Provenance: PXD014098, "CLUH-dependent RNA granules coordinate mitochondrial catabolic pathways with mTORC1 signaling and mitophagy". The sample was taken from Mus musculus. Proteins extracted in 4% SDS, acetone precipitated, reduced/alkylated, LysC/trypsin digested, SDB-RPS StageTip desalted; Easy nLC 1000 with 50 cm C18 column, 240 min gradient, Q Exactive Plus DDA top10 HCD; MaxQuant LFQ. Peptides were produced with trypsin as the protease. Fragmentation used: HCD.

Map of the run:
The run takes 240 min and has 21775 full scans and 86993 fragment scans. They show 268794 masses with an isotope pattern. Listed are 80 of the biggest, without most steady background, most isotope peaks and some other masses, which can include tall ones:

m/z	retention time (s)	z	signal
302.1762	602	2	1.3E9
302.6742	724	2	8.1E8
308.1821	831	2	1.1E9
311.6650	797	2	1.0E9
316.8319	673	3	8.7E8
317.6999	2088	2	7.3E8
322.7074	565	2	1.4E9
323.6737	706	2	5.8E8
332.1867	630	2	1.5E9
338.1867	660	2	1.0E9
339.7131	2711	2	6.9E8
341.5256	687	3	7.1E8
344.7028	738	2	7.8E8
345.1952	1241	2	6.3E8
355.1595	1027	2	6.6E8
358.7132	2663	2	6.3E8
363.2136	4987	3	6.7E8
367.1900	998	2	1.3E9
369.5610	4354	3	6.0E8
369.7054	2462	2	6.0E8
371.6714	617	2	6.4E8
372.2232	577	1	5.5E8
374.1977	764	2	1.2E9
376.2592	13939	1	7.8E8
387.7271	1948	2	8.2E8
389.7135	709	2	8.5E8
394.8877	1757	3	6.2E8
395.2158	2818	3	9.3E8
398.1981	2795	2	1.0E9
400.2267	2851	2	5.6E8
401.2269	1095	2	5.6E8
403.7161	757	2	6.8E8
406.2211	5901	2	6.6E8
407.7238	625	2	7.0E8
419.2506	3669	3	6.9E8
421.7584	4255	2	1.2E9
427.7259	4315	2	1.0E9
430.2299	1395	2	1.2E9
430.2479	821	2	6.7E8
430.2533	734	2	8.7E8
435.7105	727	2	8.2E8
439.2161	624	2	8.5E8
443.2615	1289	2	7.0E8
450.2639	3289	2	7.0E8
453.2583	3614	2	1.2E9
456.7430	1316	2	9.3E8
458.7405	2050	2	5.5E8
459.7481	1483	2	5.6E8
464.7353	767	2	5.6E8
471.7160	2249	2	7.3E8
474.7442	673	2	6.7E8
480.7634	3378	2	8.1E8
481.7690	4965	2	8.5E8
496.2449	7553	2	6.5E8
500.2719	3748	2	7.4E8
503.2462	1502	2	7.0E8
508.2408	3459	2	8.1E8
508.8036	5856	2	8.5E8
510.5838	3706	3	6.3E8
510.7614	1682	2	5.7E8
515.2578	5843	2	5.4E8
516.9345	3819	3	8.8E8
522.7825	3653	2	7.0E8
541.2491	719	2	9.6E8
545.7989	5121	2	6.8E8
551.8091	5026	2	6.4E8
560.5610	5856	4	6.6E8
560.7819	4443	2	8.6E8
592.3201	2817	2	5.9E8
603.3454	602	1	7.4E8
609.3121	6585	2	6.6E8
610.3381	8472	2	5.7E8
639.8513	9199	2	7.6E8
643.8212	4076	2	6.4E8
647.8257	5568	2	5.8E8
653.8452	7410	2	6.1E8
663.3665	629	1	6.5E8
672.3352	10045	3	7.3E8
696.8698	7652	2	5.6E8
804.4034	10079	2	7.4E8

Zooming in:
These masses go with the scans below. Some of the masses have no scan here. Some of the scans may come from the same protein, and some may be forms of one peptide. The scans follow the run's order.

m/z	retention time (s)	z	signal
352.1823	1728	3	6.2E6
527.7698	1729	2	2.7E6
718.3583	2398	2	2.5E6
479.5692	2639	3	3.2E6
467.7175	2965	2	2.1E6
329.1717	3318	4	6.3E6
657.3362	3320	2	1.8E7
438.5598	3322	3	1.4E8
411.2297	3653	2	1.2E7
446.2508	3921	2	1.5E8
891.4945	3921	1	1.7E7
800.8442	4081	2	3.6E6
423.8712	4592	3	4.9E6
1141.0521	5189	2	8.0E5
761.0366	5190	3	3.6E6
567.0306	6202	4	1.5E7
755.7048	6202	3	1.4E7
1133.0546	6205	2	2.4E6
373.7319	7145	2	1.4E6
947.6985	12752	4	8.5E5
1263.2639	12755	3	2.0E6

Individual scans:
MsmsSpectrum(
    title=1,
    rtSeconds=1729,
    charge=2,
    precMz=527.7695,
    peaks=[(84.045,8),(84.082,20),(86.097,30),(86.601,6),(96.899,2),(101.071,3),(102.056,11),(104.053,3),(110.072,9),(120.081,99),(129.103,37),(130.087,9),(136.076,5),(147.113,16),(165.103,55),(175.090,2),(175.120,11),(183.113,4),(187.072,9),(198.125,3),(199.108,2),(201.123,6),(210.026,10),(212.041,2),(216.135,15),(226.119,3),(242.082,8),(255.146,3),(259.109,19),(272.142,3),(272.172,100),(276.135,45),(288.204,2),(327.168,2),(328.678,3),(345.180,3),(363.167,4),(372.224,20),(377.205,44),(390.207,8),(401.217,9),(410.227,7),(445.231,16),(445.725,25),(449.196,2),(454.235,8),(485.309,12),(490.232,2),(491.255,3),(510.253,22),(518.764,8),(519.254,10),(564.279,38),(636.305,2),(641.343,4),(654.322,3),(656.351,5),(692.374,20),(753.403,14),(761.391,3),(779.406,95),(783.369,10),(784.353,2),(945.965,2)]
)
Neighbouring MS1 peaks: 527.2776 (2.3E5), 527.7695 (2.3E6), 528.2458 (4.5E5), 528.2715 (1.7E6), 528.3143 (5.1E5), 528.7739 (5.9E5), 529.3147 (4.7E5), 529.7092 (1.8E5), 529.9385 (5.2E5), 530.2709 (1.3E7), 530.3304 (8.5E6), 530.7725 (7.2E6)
Identified fragments: {"y(1)+ +R": 175.12, "y(2)+ +P": 272.17, "y(3)+ +E": 401.22, "y(4)+ +Y": 564.28, "y(5)+ +K": 692.37, "y(6)+ +S": 779.41, "y(6)++": 390.21, "y(7)++ +Q": 454.24, "b(2)+ +FQ": 276.14, "b(3)+ +S": 363.17, "b(5)+ +KY": 654.32, "b(6)+ +E": 783.37, "y(2)-NH3+": 255.15, "y(6)-H2O+": 761.39, "y(7)-H2O++": 445.23, "y(7)-NH3++": 445.73, "b(2)-NH3+": 259.11, "precursor-H2O++": 518.76, "precursor-NH3++": 519.25, "SK-H2O internal": 198.13, "SK internal": 216.14, "immonium E-H2O": 84.05, "immonium K-NH3": 84.08, "immonium Q": 101.07, "immonium E": 102.06, "immonium F": 120.08, "immonium Y": 136.08}
Top hit: FQSKYEPR, probability 0.99
Protein: Protein disulfide-isomerase A4 (Pdia4, P08003)

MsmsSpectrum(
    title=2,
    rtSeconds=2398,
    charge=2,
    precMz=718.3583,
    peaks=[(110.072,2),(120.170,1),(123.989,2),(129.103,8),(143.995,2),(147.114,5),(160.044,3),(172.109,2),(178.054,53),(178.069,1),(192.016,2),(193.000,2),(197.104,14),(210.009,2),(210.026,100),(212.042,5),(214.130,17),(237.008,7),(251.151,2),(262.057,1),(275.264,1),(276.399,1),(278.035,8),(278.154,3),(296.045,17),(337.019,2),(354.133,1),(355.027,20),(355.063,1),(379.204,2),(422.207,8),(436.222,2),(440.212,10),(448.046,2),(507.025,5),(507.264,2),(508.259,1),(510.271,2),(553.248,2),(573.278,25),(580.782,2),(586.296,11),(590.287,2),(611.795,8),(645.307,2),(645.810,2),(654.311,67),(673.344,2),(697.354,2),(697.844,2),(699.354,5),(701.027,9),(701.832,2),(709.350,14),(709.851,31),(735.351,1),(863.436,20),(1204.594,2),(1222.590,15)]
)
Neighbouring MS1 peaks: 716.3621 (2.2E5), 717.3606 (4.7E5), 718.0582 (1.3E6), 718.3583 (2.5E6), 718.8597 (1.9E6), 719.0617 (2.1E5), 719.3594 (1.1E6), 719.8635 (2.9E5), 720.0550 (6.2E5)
Identified fragments: {"y(1)+ +K": 147.11, "y(7)+": 863.44, "y(10)+ +PFD": 1222.59, "y(10)++": 611.80, "b(2)+ +GR": 214.13, "b(5)+ +PFD": 573.28, "b(10)++": 580.78, "b(11)++ +E": 645.31, "y(1)-H2O+": 129.10, "b(2)-NH3+": 197.10, "precursor-H2O++": 709.35, "precursor-NH3++": 709.85, "b(11)++ M+1": 645.81}
Top hit: GRPFDYNGPREK, probability 0.90
Protein: Protein disulfide-isomerase A4 (Pdia4, P08003)

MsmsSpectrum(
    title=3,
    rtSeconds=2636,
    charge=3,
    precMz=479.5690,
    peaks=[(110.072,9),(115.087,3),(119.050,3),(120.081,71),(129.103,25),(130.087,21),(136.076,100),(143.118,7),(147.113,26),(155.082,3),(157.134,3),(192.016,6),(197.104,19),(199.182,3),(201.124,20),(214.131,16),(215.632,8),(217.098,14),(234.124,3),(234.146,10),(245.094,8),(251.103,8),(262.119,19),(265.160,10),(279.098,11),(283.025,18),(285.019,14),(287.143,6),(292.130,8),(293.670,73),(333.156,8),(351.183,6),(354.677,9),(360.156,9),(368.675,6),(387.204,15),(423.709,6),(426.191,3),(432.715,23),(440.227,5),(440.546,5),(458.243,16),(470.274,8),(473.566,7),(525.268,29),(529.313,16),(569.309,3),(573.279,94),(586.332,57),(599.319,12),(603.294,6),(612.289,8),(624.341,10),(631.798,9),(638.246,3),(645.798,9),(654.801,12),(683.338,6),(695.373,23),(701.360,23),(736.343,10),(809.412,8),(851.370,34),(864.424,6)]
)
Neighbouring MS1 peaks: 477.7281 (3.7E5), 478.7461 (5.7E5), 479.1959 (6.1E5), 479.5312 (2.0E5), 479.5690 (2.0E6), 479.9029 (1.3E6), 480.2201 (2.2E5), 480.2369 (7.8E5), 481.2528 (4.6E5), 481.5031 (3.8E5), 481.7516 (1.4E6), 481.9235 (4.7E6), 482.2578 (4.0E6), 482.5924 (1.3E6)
Against scan 2, the neutral mass is about 0.98 Da heavier. Shared peaks include that scan's b(2)+, b(5)+ and y(1)+. Shifted by that mass, divided by the ion's charge: that scan's b(11)++ to 645.80, y(7)+ to 864.42, y(10)++ to 612.29.
Identified fragments: {"y(1)+ +K": 147.11, "y(4)+ +PRE": 529.31, "y(4)++": 265.16, "y(5)+ +G": 586.33, "y(5)++": 293.67, "y(6)+ +N[Deamidated]": 701.36, "y(6)++": 351.18, "y(7)+ +Y": 864.42, "y(7)++": 432.72, "y(10)++ +PFD": 612.29, "b(2)+ +GR": 214.13, "b(5)+ +PFD": 573.28, "b(5)++": 287.14, "b(6)+ +Y": 736.34, "b(6)++": 368.68, "b(7)+ +N[Deamidated]": 851.37, "b(7)++": 426.19, "b(11)++": 645.80, "y(1)-H2O+": 129.10, "y(1)-NH3+": 130.09, "y(5)-NH3+": 569.31, "y(7)-H2O++": 423.71, "b(2)-NH3+": 197.10, "precursor-H2O+++": 473.57, "GP internal": 155.08, "DY-CO internal": 251.10, "DY internal": 279.10, "PFD internal": 360.16, "GPRE internal": 440.23, "PFDYN[Deamidated] internal": 638.25, "immonium F": 120.08, "immonium Y": 136.08}
Top hit: GRPFDYN[Deamidated]GPREK, probability 0.99
Protein: Protein disulfide-isomerase A4 (Pdia4, P08003)

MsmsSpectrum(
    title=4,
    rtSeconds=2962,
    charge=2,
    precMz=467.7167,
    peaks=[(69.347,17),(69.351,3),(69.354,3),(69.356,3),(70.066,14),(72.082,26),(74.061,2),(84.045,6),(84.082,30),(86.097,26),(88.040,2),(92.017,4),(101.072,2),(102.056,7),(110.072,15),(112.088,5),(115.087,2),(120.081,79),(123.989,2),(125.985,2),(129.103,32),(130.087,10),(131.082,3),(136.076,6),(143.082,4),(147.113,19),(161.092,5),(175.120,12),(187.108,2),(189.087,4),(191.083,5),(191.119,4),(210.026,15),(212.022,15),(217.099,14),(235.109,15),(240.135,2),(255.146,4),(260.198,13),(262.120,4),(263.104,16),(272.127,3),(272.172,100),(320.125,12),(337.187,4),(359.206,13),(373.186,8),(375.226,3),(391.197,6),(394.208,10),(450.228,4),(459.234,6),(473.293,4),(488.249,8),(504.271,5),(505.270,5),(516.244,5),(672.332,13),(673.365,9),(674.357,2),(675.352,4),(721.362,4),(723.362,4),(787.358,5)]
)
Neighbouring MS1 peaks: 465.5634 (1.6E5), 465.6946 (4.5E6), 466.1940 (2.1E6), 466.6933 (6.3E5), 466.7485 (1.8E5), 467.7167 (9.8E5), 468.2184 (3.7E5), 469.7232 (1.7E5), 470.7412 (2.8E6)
Identified fragments: no ion series assigned
Top hit: no peptide assigned

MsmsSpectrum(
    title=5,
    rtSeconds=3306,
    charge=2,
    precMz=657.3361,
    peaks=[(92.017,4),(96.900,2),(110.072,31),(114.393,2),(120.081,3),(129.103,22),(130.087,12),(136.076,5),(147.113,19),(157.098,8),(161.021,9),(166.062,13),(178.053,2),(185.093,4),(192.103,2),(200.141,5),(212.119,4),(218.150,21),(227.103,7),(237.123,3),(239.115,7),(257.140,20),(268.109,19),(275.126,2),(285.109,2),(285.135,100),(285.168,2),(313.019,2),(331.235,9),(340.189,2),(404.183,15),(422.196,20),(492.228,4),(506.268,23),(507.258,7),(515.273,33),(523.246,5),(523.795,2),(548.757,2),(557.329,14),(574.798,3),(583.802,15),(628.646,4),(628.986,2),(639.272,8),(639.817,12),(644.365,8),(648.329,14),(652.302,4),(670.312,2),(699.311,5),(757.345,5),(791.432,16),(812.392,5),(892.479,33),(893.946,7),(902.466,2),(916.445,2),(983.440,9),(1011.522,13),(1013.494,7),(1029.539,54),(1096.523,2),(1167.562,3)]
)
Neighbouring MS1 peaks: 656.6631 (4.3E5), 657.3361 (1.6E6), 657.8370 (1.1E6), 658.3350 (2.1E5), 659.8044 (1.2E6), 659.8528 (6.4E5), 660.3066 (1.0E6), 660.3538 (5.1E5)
Identified fragments: {"y(1)+ +K": 147.11, "y(2)+ +A": 218.15, "y(3)+ +I": 331.24, "y(5)+ +PE": 557.33, "y(6)+ +S": 644.37, "y(7)+ +F": 791.43, "y(8)+ +T": 892.48, "y(9)+ +H": 1029.54, "y(9)++": 515.27, "y(10)++ +H": 583.80, "b(2)+ +FH": 285.14, "b(3)+ +H": 422.20, "b(4)+ +T": 523.25, "b(5)+ +F": 670.31, "b(6)+ +S": 757.35, "b(8)+ +PE": 983.44, "b(8)++": 492.23, "b(9)+ +I": 1096.52, "b(10)+ +A": 1167.56, "y(1)-H2O+": 129.10, "y(1)-NH3+": 130.09, "y(2)-H2O+": 200.14, "y(9)-H2O+": 1011.52, "y(9)-H2O++": 506.27, "y(10)-H2O++": 574.80, "b(3)-H2O+": 404.18, "b(5)-H2O+": 652.30, "a(2)+": 257.14, "precursor-H2O++": 648.33, "SP-CO internal": 157.10, "SP internal": 185.09, "PE internal": 227.10, "HT internal": 239.12, "HH internal": 275.13, "PEI internal": 340.19, "immonium H": 110.07, "immonium F": 120.08}
Top hit: FHHTFSPEIAK, probability 0.99
Protein: Protein disulfide-isomerase A4 (Pdia4, P08003)

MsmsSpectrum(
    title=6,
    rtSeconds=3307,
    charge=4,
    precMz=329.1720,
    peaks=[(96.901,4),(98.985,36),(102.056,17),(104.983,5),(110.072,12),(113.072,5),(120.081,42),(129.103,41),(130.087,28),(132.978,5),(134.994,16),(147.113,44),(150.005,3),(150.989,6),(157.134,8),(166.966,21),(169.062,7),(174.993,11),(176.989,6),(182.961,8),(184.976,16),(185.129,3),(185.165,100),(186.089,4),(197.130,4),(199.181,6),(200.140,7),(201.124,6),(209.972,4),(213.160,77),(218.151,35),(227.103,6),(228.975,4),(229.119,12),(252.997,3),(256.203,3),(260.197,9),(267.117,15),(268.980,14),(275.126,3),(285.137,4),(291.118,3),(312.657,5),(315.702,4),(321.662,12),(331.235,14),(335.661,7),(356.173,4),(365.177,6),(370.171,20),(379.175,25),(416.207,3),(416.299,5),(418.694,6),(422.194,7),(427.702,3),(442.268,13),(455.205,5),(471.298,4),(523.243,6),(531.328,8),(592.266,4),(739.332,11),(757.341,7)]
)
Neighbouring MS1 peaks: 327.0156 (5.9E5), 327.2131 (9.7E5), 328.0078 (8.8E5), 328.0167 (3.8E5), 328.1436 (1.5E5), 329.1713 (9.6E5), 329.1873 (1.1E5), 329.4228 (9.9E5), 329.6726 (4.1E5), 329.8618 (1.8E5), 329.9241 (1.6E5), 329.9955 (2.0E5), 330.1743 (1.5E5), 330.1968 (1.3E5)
Same neutral mass as scan 5, at another charge and at about the same time. Recurring here: scan 5's b(2)+, b(3)+, b(4)+, b(6)+, y(1)+, y(2)+ and y(3)+.
Identified fragments: {"y(1)+ +K": 147.11, "y(2)+ +A": 218.15, "y(3)+ +I": 331.24, "b(2)+ +FH": 285.14, "b(3)+ +H": 422.19, "b(4)+ +T": 523.24, "b(5)++ +F": 335.66, "b(6)+ +S": 757.34, "b(6)++": 379.18, "b(7)++ +P": 427.70, "y(1)-H2O+": 129.10, "y(1)-NH3+": 130.09, "y(2)-H2O+": 200.14, "y(2)-NH3+": 201.12, "y(4)-H2O+": 442.27, "b(6)-H2O+": 739.33, "b(6)-H2O++": 370.17, "b(7)-H2O++": 418.69, "immonium E": 102.06, "immonium H": 110.07, "immonium F": 120.08}
Top hit: FHHTFSPEIAK, probability 0.99
Protein: Protein disulfide-isomerase A4 (Pdia4, P08003)

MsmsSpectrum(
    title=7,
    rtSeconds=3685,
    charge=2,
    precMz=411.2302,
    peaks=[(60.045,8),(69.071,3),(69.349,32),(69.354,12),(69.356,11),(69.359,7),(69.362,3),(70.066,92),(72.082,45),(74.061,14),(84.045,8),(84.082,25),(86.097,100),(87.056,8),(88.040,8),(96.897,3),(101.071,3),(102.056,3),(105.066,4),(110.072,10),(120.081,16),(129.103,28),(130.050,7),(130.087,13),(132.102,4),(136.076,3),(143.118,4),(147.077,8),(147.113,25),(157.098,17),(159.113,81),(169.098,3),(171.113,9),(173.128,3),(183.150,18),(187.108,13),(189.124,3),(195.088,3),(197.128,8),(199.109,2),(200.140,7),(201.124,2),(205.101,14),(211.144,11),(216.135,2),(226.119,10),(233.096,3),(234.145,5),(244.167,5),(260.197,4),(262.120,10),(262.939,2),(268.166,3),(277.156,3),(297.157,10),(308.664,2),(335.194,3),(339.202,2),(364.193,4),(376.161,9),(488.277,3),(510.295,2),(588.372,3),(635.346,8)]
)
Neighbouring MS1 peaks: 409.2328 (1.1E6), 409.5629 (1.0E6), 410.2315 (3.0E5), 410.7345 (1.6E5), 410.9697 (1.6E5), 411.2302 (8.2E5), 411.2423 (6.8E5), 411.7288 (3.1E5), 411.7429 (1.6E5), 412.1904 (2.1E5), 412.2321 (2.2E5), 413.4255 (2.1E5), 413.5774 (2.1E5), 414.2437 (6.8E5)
Identified fragments: no ion series assigned
Top hit: unidentified

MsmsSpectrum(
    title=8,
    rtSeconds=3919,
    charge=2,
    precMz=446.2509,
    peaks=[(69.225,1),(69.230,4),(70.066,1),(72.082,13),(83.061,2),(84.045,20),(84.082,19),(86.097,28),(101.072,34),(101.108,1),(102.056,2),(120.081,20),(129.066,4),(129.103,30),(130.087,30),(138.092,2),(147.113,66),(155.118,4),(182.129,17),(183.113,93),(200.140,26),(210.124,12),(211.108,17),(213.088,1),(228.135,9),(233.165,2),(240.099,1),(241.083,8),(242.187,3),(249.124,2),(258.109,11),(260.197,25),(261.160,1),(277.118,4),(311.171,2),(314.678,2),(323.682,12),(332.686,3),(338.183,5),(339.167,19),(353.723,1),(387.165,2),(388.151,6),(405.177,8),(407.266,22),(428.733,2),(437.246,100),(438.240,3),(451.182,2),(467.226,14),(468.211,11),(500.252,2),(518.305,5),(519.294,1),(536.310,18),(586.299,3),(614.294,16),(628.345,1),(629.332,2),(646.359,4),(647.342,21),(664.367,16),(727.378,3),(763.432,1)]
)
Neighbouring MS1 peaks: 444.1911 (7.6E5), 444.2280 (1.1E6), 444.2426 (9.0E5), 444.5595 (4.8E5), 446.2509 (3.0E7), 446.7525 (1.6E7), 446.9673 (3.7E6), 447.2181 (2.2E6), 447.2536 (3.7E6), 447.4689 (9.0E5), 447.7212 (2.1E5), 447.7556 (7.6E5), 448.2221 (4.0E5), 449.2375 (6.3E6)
Identified fragments: {"y(1)+ +K": 147.11, "y(2)+ +L": 260.20, "y(3)+ +F": 407.27, "y(4)+ +E": 536.31, "y(5)+ +Q": 664.37, "y(5)++": 332.69, "y(6)+ +V": 763.43, "b(2)+ +QV": 228.14, "y(1)-H2O+": 129.10, "y(1)-NH3+": 130.09, "y(2)-H2O+": 242.19, "y(5)-H2O+": 646.36, "y(5)-NH3+": 647.34, "y(5)-H2O++": 323.68, "b(2)-H2O+": 210.12, "b(2)-NH3+": 211.11, "b(3)-H2O+": 338.18, "b(3)-NH3+": 339.17, "b(4)-H2O+": 467.23, "b(4)-NH3+": 468.21, "b(5)-H2O+": 614.29, "b(6)-H2O+": 727.38, "a(1)+": 101.07, "a(2)+": 200.14, "precursor-H2O++": 437.25, "FL-CO internal": 233.17, "QE-H2O internal": 240.10, "EF-CO internal": 249.12, "QE internal": 258.11, "FL internal": 261.16, "EF internal": 277.12, "QEF-H2O internal": 387.17, "QEF internal": 405.18, "immonium V": 72.08, "immonium E-H2O": 84.05, "immonium K-NH3": 84.08, "immonium L/I": 86.10, "immonium K": 101.11, "immonium E": 102.06, "immonium F": 120.08}
Top hit: QVQEFLK, probability 0.99
Protein: Protein disulfide-isomerase A4 (Pdia4, P08003)

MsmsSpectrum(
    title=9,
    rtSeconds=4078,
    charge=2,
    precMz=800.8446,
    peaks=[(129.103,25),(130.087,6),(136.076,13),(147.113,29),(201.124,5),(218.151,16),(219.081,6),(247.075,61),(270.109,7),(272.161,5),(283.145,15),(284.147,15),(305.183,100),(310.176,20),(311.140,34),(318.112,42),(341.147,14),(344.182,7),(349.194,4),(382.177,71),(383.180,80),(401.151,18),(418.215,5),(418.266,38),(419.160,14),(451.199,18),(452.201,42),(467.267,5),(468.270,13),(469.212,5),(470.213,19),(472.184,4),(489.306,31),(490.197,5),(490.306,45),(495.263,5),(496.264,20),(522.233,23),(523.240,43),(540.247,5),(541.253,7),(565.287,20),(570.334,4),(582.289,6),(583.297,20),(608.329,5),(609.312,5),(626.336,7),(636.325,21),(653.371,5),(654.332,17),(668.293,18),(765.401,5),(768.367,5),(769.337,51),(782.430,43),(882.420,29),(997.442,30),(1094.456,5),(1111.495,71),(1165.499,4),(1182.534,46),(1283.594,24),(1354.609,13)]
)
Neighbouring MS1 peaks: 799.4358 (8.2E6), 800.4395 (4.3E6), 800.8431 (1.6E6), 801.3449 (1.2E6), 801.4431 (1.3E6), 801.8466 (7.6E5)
Identified fragments: {"y(1)+ +K": 147.11, "y(2)+ +Y": 310.18, "y(5)+ +NDQ[Deamidated]": 668.29, "y(6)+ +T": 769.34, "y(7)+ +I": 882.42, "y(8)+ +D": 997.44, "y(9)+ +N": 1111.50, "y(10)+ +A": 1182.53, "y(12)+ +AT": 1354.61, "b(2)+ +MD": 247.08, "b(3)+ +A": 318.11, "b(4)+ +T": 419.16, "b(5)+ +A": 490.20, "y(1)-H2O+": 129.10, "y(1)-NH3+": 130.09, "y(9)-NH3+": 1094.46, "y(10)-NH3+": 1165.50, "b(4)-H2O+": 401.15, "b(5)-H2O+": 472.18, "a(2)+": 219.08, "immonium Y": 136.08}
Top hit: MDATANDITNDQ[Deamidated]YK, probability 0.65; alternatively MDATANDITN[Deamidated]DQYK, probability 0.30
These differ only in where the modification sits.
Protein: Protein disulfide-isomerase A4 (Pdia4, P08003)

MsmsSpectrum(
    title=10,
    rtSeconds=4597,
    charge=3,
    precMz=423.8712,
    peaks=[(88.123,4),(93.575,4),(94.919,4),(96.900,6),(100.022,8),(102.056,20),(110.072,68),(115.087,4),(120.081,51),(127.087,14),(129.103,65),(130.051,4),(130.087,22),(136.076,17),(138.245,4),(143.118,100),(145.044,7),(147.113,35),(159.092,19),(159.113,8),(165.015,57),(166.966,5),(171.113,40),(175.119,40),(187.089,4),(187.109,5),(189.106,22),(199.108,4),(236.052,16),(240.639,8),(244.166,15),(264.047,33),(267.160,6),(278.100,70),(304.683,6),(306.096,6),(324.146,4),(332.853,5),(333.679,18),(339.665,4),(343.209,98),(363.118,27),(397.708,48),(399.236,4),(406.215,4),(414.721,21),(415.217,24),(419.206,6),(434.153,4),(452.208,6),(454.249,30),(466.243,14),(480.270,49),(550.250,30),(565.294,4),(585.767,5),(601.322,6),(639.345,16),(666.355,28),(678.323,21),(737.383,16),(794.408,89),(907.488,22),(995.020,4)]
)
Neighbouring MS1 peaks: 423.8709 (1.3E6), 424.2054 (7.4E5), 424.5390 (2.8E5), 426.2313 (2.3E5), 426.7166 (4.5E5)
Identified fragments: no ion series assigned
Top hit: none found

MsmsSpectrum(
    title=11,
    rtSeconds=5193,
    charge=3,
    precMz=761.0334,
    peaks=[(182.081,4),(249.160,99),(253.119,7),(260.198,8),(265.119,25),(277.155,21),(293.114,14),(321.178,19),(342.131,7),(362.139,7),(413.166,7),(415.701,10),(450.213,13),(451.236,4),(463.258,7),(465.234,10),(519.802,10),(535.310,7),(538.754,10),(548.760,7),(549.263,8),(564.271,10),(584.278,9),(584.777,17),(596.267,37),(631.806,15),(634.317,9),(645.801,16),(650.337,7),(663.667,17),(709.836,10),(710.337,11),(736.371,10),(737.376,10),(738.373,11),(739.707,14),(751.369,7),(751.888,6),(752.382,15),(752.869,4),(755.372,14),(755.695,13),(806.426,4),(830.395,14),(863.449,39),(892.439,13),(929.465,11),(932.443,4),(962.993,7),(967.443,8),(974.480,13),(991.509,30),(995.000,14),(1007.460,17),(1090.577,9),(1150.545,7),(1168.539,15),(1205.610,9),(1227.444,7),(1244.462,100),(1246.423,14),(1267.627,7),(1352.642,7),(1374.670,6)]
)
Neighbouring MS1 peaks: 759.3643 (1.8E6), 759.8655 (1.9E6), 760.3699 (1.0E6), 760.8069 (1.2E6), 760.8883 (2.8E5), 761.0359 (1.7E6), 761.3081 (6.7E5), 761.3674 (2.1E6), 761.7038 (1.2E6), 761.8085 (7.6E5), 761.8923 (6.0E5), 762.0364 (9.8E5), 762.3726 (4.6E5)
Identified fragments: {"y(2)+ +IK": 260.20, "y(8)+": 806.43, "y(9)+ +G": 863.45, "y(10)+ +Q": 991.51, "y(11)+ +V": 1090.58, "y(12)+ +D": 1205.61, "y(13)+ +M[Oxidation]": 1352.64, "y(18)++": 995.00, "y(18)+++": 663.67, "b(2)+ +YE": 293.11, "b(6)+": 830.40, "b(6)++": 415.70, "b(7)+ +V": 929.47, "b(7)++": 465.23, "b(8)++ +M[Oxidation]": 538.75, "b(9)++ +D": 596.27, "b(10)++ +V": 645.80, "b(11)++ +Q": 709.84, "y(10)-NH3+": 974.48, "y(18)-CH4SO++": 962.99, "a(2)+": 265.12, "precursor-CH4SO+++": 739.71, "VM[Oxidation]D internal": 362.14, "b(11)++ M+1": 710.34}
Top hit: YEPRFHVM[Oxidation]DVQGSTEASAIK, probability 0.90
Protein: Protein disulfide-isomerase A4 (Pdia4, P08003)

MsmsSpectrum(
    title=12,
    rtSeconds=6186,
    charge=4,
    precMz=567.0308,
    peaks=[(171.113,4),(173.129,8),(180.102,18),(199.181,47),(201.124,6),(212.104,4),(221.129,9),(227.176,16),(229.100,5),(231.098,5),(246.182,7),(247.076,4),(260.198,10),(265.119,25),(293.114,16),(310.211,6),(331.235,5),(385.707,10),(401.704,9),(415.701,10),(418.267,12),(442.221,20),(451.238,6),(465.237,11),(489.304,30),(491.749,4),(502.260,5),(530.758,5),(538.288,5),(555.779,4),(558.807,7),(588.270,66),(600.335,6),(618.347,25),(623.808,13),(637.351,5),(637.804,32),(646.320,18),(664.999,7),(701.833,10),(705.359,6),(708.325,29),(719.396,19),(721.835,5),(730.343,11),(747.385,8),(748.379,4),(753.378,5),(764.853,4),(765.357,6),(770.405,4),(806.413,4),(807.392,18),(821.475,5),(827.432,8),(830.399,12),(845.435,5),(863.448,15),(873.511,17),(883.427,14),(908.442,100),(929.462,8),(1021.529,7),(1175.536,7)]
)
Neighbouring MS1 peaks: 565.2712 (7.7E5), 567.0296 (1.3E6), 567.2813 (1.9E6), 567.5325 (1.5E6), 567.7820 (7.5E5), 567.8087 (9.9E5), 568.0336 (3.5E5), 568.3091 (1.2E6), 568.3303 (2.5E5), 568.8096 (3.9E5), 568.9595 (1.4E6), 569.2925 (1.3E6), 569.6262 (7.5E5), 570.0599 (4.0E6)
Relative to scan 11, the neutral mass is about 15.98 Da lighter. Recurring here: scan 11's b(2)+, b(6)+, b(6)++, b(7)+, b(7)++, y(2)+ and y(9)+. Moved by the same mass, divided by the ion's charge: that scan's b(8)++ to 530.76, b(9)++ to 588.27, b(10)++ to 637.80, b(11)++ to 701.83.
Identified fragments: {"y(2)+ +IK": 260.20, "y(3)+ +A": 331.24, "y(4)+ +S": 418.27, "y(5)+ +A": 489.30, "y(6)+ +E": 618.35, "y(7)+ +T": 719.40, "y(9)+ +GS": 863.45, "b(2)+ +YE": 293.11, "b(6)+": 830.40, "b(6)++": 415.70, "b(7)+ +V": 929.46, "b(7)++": 465.24, "b(8)++ +M": 530.76, "b(9)+ +D": 1175.54, "b(9)++": 588.27, "b(10)++ +V": 637.80, "b(11)++ +Q": 701.83, "b(12)++ +G": 730.34, "y(4)-NH3++": 201.12, "y(6)-H2O+": 600.34, "y(9)-H2O+": 845.44, "b(12)-NH3++": 721.84, "b(13)-H2O++": 764.85, "a(2)+": 265.12, "TE internal": 231.10, "MD internal": 247.08, "PRFH internal": 538.29, "b(13)-H2O++ M+1": 765.36}
Top hit: YEPRFHVMDVQGSTEASAIK, probability 0.99
Protein: Protein disulfide-isomerase A4 (Pdia4, P08003)

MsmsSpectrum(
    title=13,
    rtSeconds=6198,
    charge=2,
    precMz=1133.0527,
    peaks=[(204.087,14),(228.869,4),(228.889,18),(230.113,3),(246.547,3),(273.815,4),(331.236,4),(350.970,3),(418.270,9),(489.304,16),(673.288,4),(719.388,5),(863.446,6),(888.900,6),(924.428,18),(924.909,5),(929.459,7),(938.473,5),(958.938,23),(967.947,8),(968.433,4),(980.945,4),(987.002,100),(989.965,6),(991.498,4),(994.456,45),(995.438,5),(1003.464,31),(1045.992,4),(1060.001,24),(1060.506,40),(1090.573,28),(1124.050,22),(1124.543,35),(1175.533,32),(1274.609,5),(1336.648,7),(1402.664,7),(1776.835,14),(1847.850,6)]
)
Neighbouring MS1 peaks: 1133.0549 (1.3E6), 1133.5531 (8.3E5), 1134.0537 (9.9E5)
The same neutral mass as scan 12, at another charge and at about the same time. The peaks in common include that scan's b(7)+, b(9)+, y(3)+, y(4)+, y(5)+, y(7)+ and y(9)+.
Identified fragments: {"y(3)+ +AIK": 331.24, "y(4)+ +S": 418.27, "y(5)+ +A": 489.30, "y(7)+ +TE": 719.39, "y(9)+ +GS": 863.45, "y(10)+ +Q": 991.50, "y(11)+ +V": 1090.57, "y(13)+ +MD": 1336.65, "y(17)++": 938.47, "y(18)++ +P": 987.00, "b(7)+": 929.46, "b(8)+ +M": 1060.51, "b(9)+ +D": 1175.53, "b(10)+ +V": 1274.61, "b(11)+ +Q": 1402.66, "b(15)+": 1776.84, "b(15)++": 888.90, "b(16)+ +A": 1847.85, "b(16)++": 924.43, "b(17)++ +S": 967.95, "b(18)++ +A": 1003.46, "b(19)++ +I": 1060.00, "b(17)-H2O++": 958.94, "b(18)-H2O++": 994.46, "precursor-H2O++": 1124.05, "precursor-NH3++": 1124.54, "ASA internal": 230.11}
Top hit: YEPRFHVMDVQGSTEASAIK, probability 0.99
Protein: Protein disulfide-isomerase A4 (Pdia4, P08003)

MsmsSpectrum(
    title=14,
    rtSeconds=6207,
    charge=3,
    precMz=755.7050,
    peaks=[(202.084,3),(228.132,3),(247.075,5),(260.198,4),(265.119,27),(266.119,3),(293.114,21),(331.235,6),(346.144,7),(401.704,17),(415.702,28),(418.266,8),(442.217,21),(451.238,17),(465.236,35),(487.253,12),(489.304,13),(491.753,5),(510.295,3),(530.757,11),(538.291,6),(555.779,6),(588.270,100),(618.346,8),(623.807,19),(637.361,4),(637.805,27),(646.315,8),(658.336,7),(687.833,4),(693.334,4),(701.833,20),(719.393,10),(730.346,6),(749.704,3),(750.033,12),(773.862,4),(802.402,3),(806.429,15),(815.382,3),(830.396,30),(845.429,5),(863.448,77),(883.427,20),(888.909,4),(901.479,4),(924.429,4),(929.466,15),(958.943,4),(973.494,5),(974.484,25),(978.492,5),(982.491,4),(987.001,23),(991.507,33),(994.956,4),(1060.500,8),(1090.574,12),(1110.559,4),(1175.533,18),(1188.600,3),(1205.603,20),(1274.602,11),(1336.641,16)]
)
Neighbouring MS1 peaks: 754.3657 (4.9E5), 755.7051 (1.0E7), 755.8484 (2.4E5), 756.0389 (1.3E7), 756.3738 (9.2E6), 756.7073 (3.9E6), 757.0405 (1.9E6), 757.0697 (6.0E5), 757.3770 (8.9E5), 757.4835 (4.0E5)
The same neutral mass as scan 12, in a different charge state and at about the same time. The peaks in common include scan 12's b(12)++, y(2)+, y(3)+, y(4)+, y(5)+, y(6)+, y(7)+ and y(9)+.
Identified fragments: {"y(2)+ +IK": 260.20, "y(3)+ +A": 331.24, "y(4)+ +S": 418.27, "y(5)+ +A": 489.30, "y(6)+ +E": 618.35, "y(7)+ +T": 719.39, "y(8)+ +S": 806.43, "y(9)+ +G": 863.45, "y(10)+ +Q": 991.51, "y(11)+ +V": 1090.57, "y(12)+ +D": 1205.60, "y(13)+ +M": 1336.64, "y(18)++": 987.00, "y(18)+++": 658.34, "b(2)+ +YE": 293.11, "b(5)+ +PRF": 693.33, "b(6)+ +H": 830.40, "b(6)++": 415.70, "b(7)+ +V": 929.47, "b(7)++": 465.24, "b(8)+ +M": 1060.50, "b(8)++": 530.76, "b(9)+ +D": 1175.53, "b(9)++": 588.27, "b(10)+ +V": 1274.60, "b(10)++": 637.81, "b(11)++ +Q": 701.83, "b(12)++ +G": 730.35, "b(13)++ +S": 773.86, "b(15)++ +TE": 888.91, "b(16)++ +A": 924.43, "y(10)-H2O+": 973.49, "y(10)-NH3+": 974.48, "y(10)-H2O++": 487.25, "y(18)-NH3++": 978.49, "b(14)-H2O++": 815.38, "b(17)-H2O++": 958.94, "a(2)+": 265.12, "a(6)+": 802.40, "precursor-H2O+++": 749.70, "precursor-NH3+++": 750.03, "MD internal": 247.08, "VMD internal": 346.14, "PRFH internal": 538.29, "PRFHV internal": 637.36}
Top hit: YEPRFHVMDVQGSTEASAIK, probability 0.99
Protein: Protein disulfide-isomerase A4 (Pdia4, P08003)

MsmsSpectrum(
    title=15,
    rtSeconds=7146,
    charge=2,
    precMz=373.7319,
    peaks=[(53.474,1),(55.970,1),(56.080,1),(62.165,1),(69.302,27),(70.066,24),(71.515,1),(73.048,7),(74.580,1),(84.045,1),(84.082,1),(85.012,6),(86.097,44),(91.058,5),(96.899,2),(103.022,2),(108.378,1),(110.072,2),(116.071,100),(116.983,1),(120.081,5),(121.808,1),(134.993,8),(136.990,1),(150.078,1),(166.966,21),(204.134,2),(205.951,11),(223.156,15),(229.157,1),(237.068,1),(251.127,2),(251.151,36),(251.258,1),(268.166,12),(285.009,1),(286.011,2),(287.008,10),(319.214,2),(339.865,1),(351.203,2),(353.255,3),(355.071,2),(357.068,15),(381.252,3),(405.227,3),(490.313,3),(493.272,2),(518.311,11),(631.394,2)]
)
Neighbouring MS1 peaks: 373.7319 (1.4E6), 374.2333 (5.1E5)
Identified fragments: {"y(1)+ +P": 116.07, "y(2)+ +L": 229.16, "b(2)+ +HL": 251.15, "b(4)+ +PG": 405.23, "b(5)+ +L": 518.31, "b(6)+ +L": 631.39, "y(4)-H2O+": 381.25, "a(2)+": 223.16, "a(5)+": 490.31, "LPG internal": 268.17, "immonium P": 70.07, "immonium L/I": 86.10, "immonium H": 110.07}
Top hit: HLPGLLP, probability 0.80
Protein: Solute carrier organic anion transporter family member 2A1 (Slco2a1, Q9EPT5), if the peptide is right

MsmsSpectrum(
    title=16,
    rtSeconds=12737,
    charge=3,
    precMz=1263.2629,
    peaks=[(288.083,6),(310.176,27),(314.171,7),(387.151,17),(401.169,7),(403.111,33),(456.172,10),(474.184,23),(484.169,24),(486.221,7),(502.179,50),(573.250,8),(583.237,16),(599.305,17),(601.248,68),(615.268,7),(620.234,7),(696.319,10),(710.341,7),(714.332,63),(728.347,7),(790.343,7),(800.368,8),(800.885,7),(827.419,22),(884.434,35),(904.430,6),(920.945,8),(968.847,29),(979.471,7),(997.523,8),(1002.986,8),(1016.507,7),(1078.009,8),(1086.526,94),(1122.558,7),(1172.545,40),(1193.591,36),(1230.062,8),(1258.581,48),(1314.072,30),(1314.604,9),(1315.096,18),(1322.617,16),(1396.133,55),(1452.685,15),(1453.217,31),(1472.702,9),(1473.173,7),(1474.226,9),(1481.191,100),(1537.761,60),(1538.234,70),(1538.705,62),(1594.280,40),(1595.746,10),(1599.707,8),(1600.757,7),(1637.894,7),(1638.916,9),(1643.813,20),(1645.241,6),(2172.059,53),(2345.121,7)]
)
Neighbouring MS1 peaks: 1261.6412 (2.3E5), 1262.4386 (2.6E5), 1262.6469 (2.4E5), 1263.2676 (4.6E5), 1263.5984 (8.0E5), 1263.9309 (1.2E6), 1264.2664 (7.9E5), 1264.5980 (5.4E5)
Identified fragments: {"y(2)+ +YK": 310.18, "y(5)+ +RED": 710.34, "y(9)+": 1122.56, "y(10)+ +A": 1193.59, "y(13)++ +YQD": 800.37, "y(15)++ +LQ": 920.95, "y(18)+ +PAY": 2172.06, "y(18)++": 1086.53, "y(20)++ +GD": 1172.55, "y(21)++ +D": 1230.06, "y(22)++ +G": 1258.58, "y(23)++ +Q": 1322.62, "y(24)++ +F": 1396.13, "y(25)++ +L": 1452.69, "y(26)++ +G": 1481.19, "y(28)++ +II": 1594.28, "y(29)++ +V": 1643.81, "b(3)+ +DGD": 288.08, "b(4)+ +D": 403.11, "b(5)+ +V": 502.18, "b(6)+ +V": 601.25, "b(7)+ +I": 714.33, "b(8)+ +I": 827.42, "b(9)+ +G": 884.43, "b(10)+ +L": 997.52, "y(18)-NH3++": 1078.01, "y(23)-NH3++": 1314.07, "b(5)-H2O+": 484.17, "b(6)-H2O+": 583.24, "b(7)-H2O+": 696.32, "b(16)-NH3+": 1599.71, "a(5)+": 474.18, "a(6)+": 573.25, "DVV internal": 314.17, "GDDV internal": 387.15}
Top hit: DGDDVVIIGLFQGDGDPAYLQYQDAANNLREDYK, probability 0.99
Protein: Protein disulfide-isomerase A4 (Pdia4, P08003)

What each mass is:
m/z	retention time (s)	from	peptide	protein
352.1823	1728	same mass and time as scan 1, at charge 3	FQSKYEPR	Pdia4
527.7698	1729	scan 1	FQSKYEPR	Pdia4
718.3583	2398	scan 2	GRPFDYNGPREK	Pdia4
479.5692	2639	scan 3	GRPFDYN[Deamidated]GPREK	Pdia4
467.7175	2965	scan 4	no label	-
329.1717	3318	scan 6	FHHTFSPEIAK	Pdia4
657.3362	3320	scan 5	FHHTFSPEIAK	Pdia4
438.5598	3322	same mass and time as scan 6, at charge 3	FHHTFSPEIAK	Pdia4
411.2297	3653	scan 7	no label	-
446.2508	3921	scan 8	QVQEFLK	Pdia4
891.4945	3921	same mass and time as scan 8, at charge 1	QVQEFLK	Pdia4
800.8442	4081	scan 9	MDATANDITNDQ[Deamidated]YK (site uncertain)	Pdia4
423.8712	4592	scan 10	no label	-
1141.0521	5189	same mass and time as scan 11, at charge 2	YEPRFHVM[Oxidation]DVQGSTEASAIK	Pdia4
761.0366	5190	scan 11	YEPRFHVM[Oxidation]DVQGSTEASAIK	Pdia4
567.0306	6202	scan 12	YEPRFHVMDVQGSTEASAIK	Pdia4
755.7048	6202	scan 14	YEPRFHVMDVQGSTEASAIK	Pdia4
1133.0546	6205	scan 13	YEPRFHVMDVQGSTEASAIK	Pdia4
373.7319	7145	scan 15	HLPGLLP (uncertain)	Slco2a1, if the peptide is right
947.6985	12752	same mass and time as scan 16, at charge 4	DGDDVVIIGLFQGDGDPAYLQYQDAANNLREDYK	Pdia4
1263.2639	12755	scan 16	DGDDVVIIGLFQGDGDPAYLQYQDAANNLREDYK	Pdia4

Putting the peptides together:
- Scans 1, 2, 3, 5, 6, 8, 9, 11, 12, 13, 14 and 16: 7 peptides of Protein disulfide-isomerase A4 (Pdia4, P08003). These scans cover residues 254-265, 288-339, 356-379 and 576-589 of its 638 residues.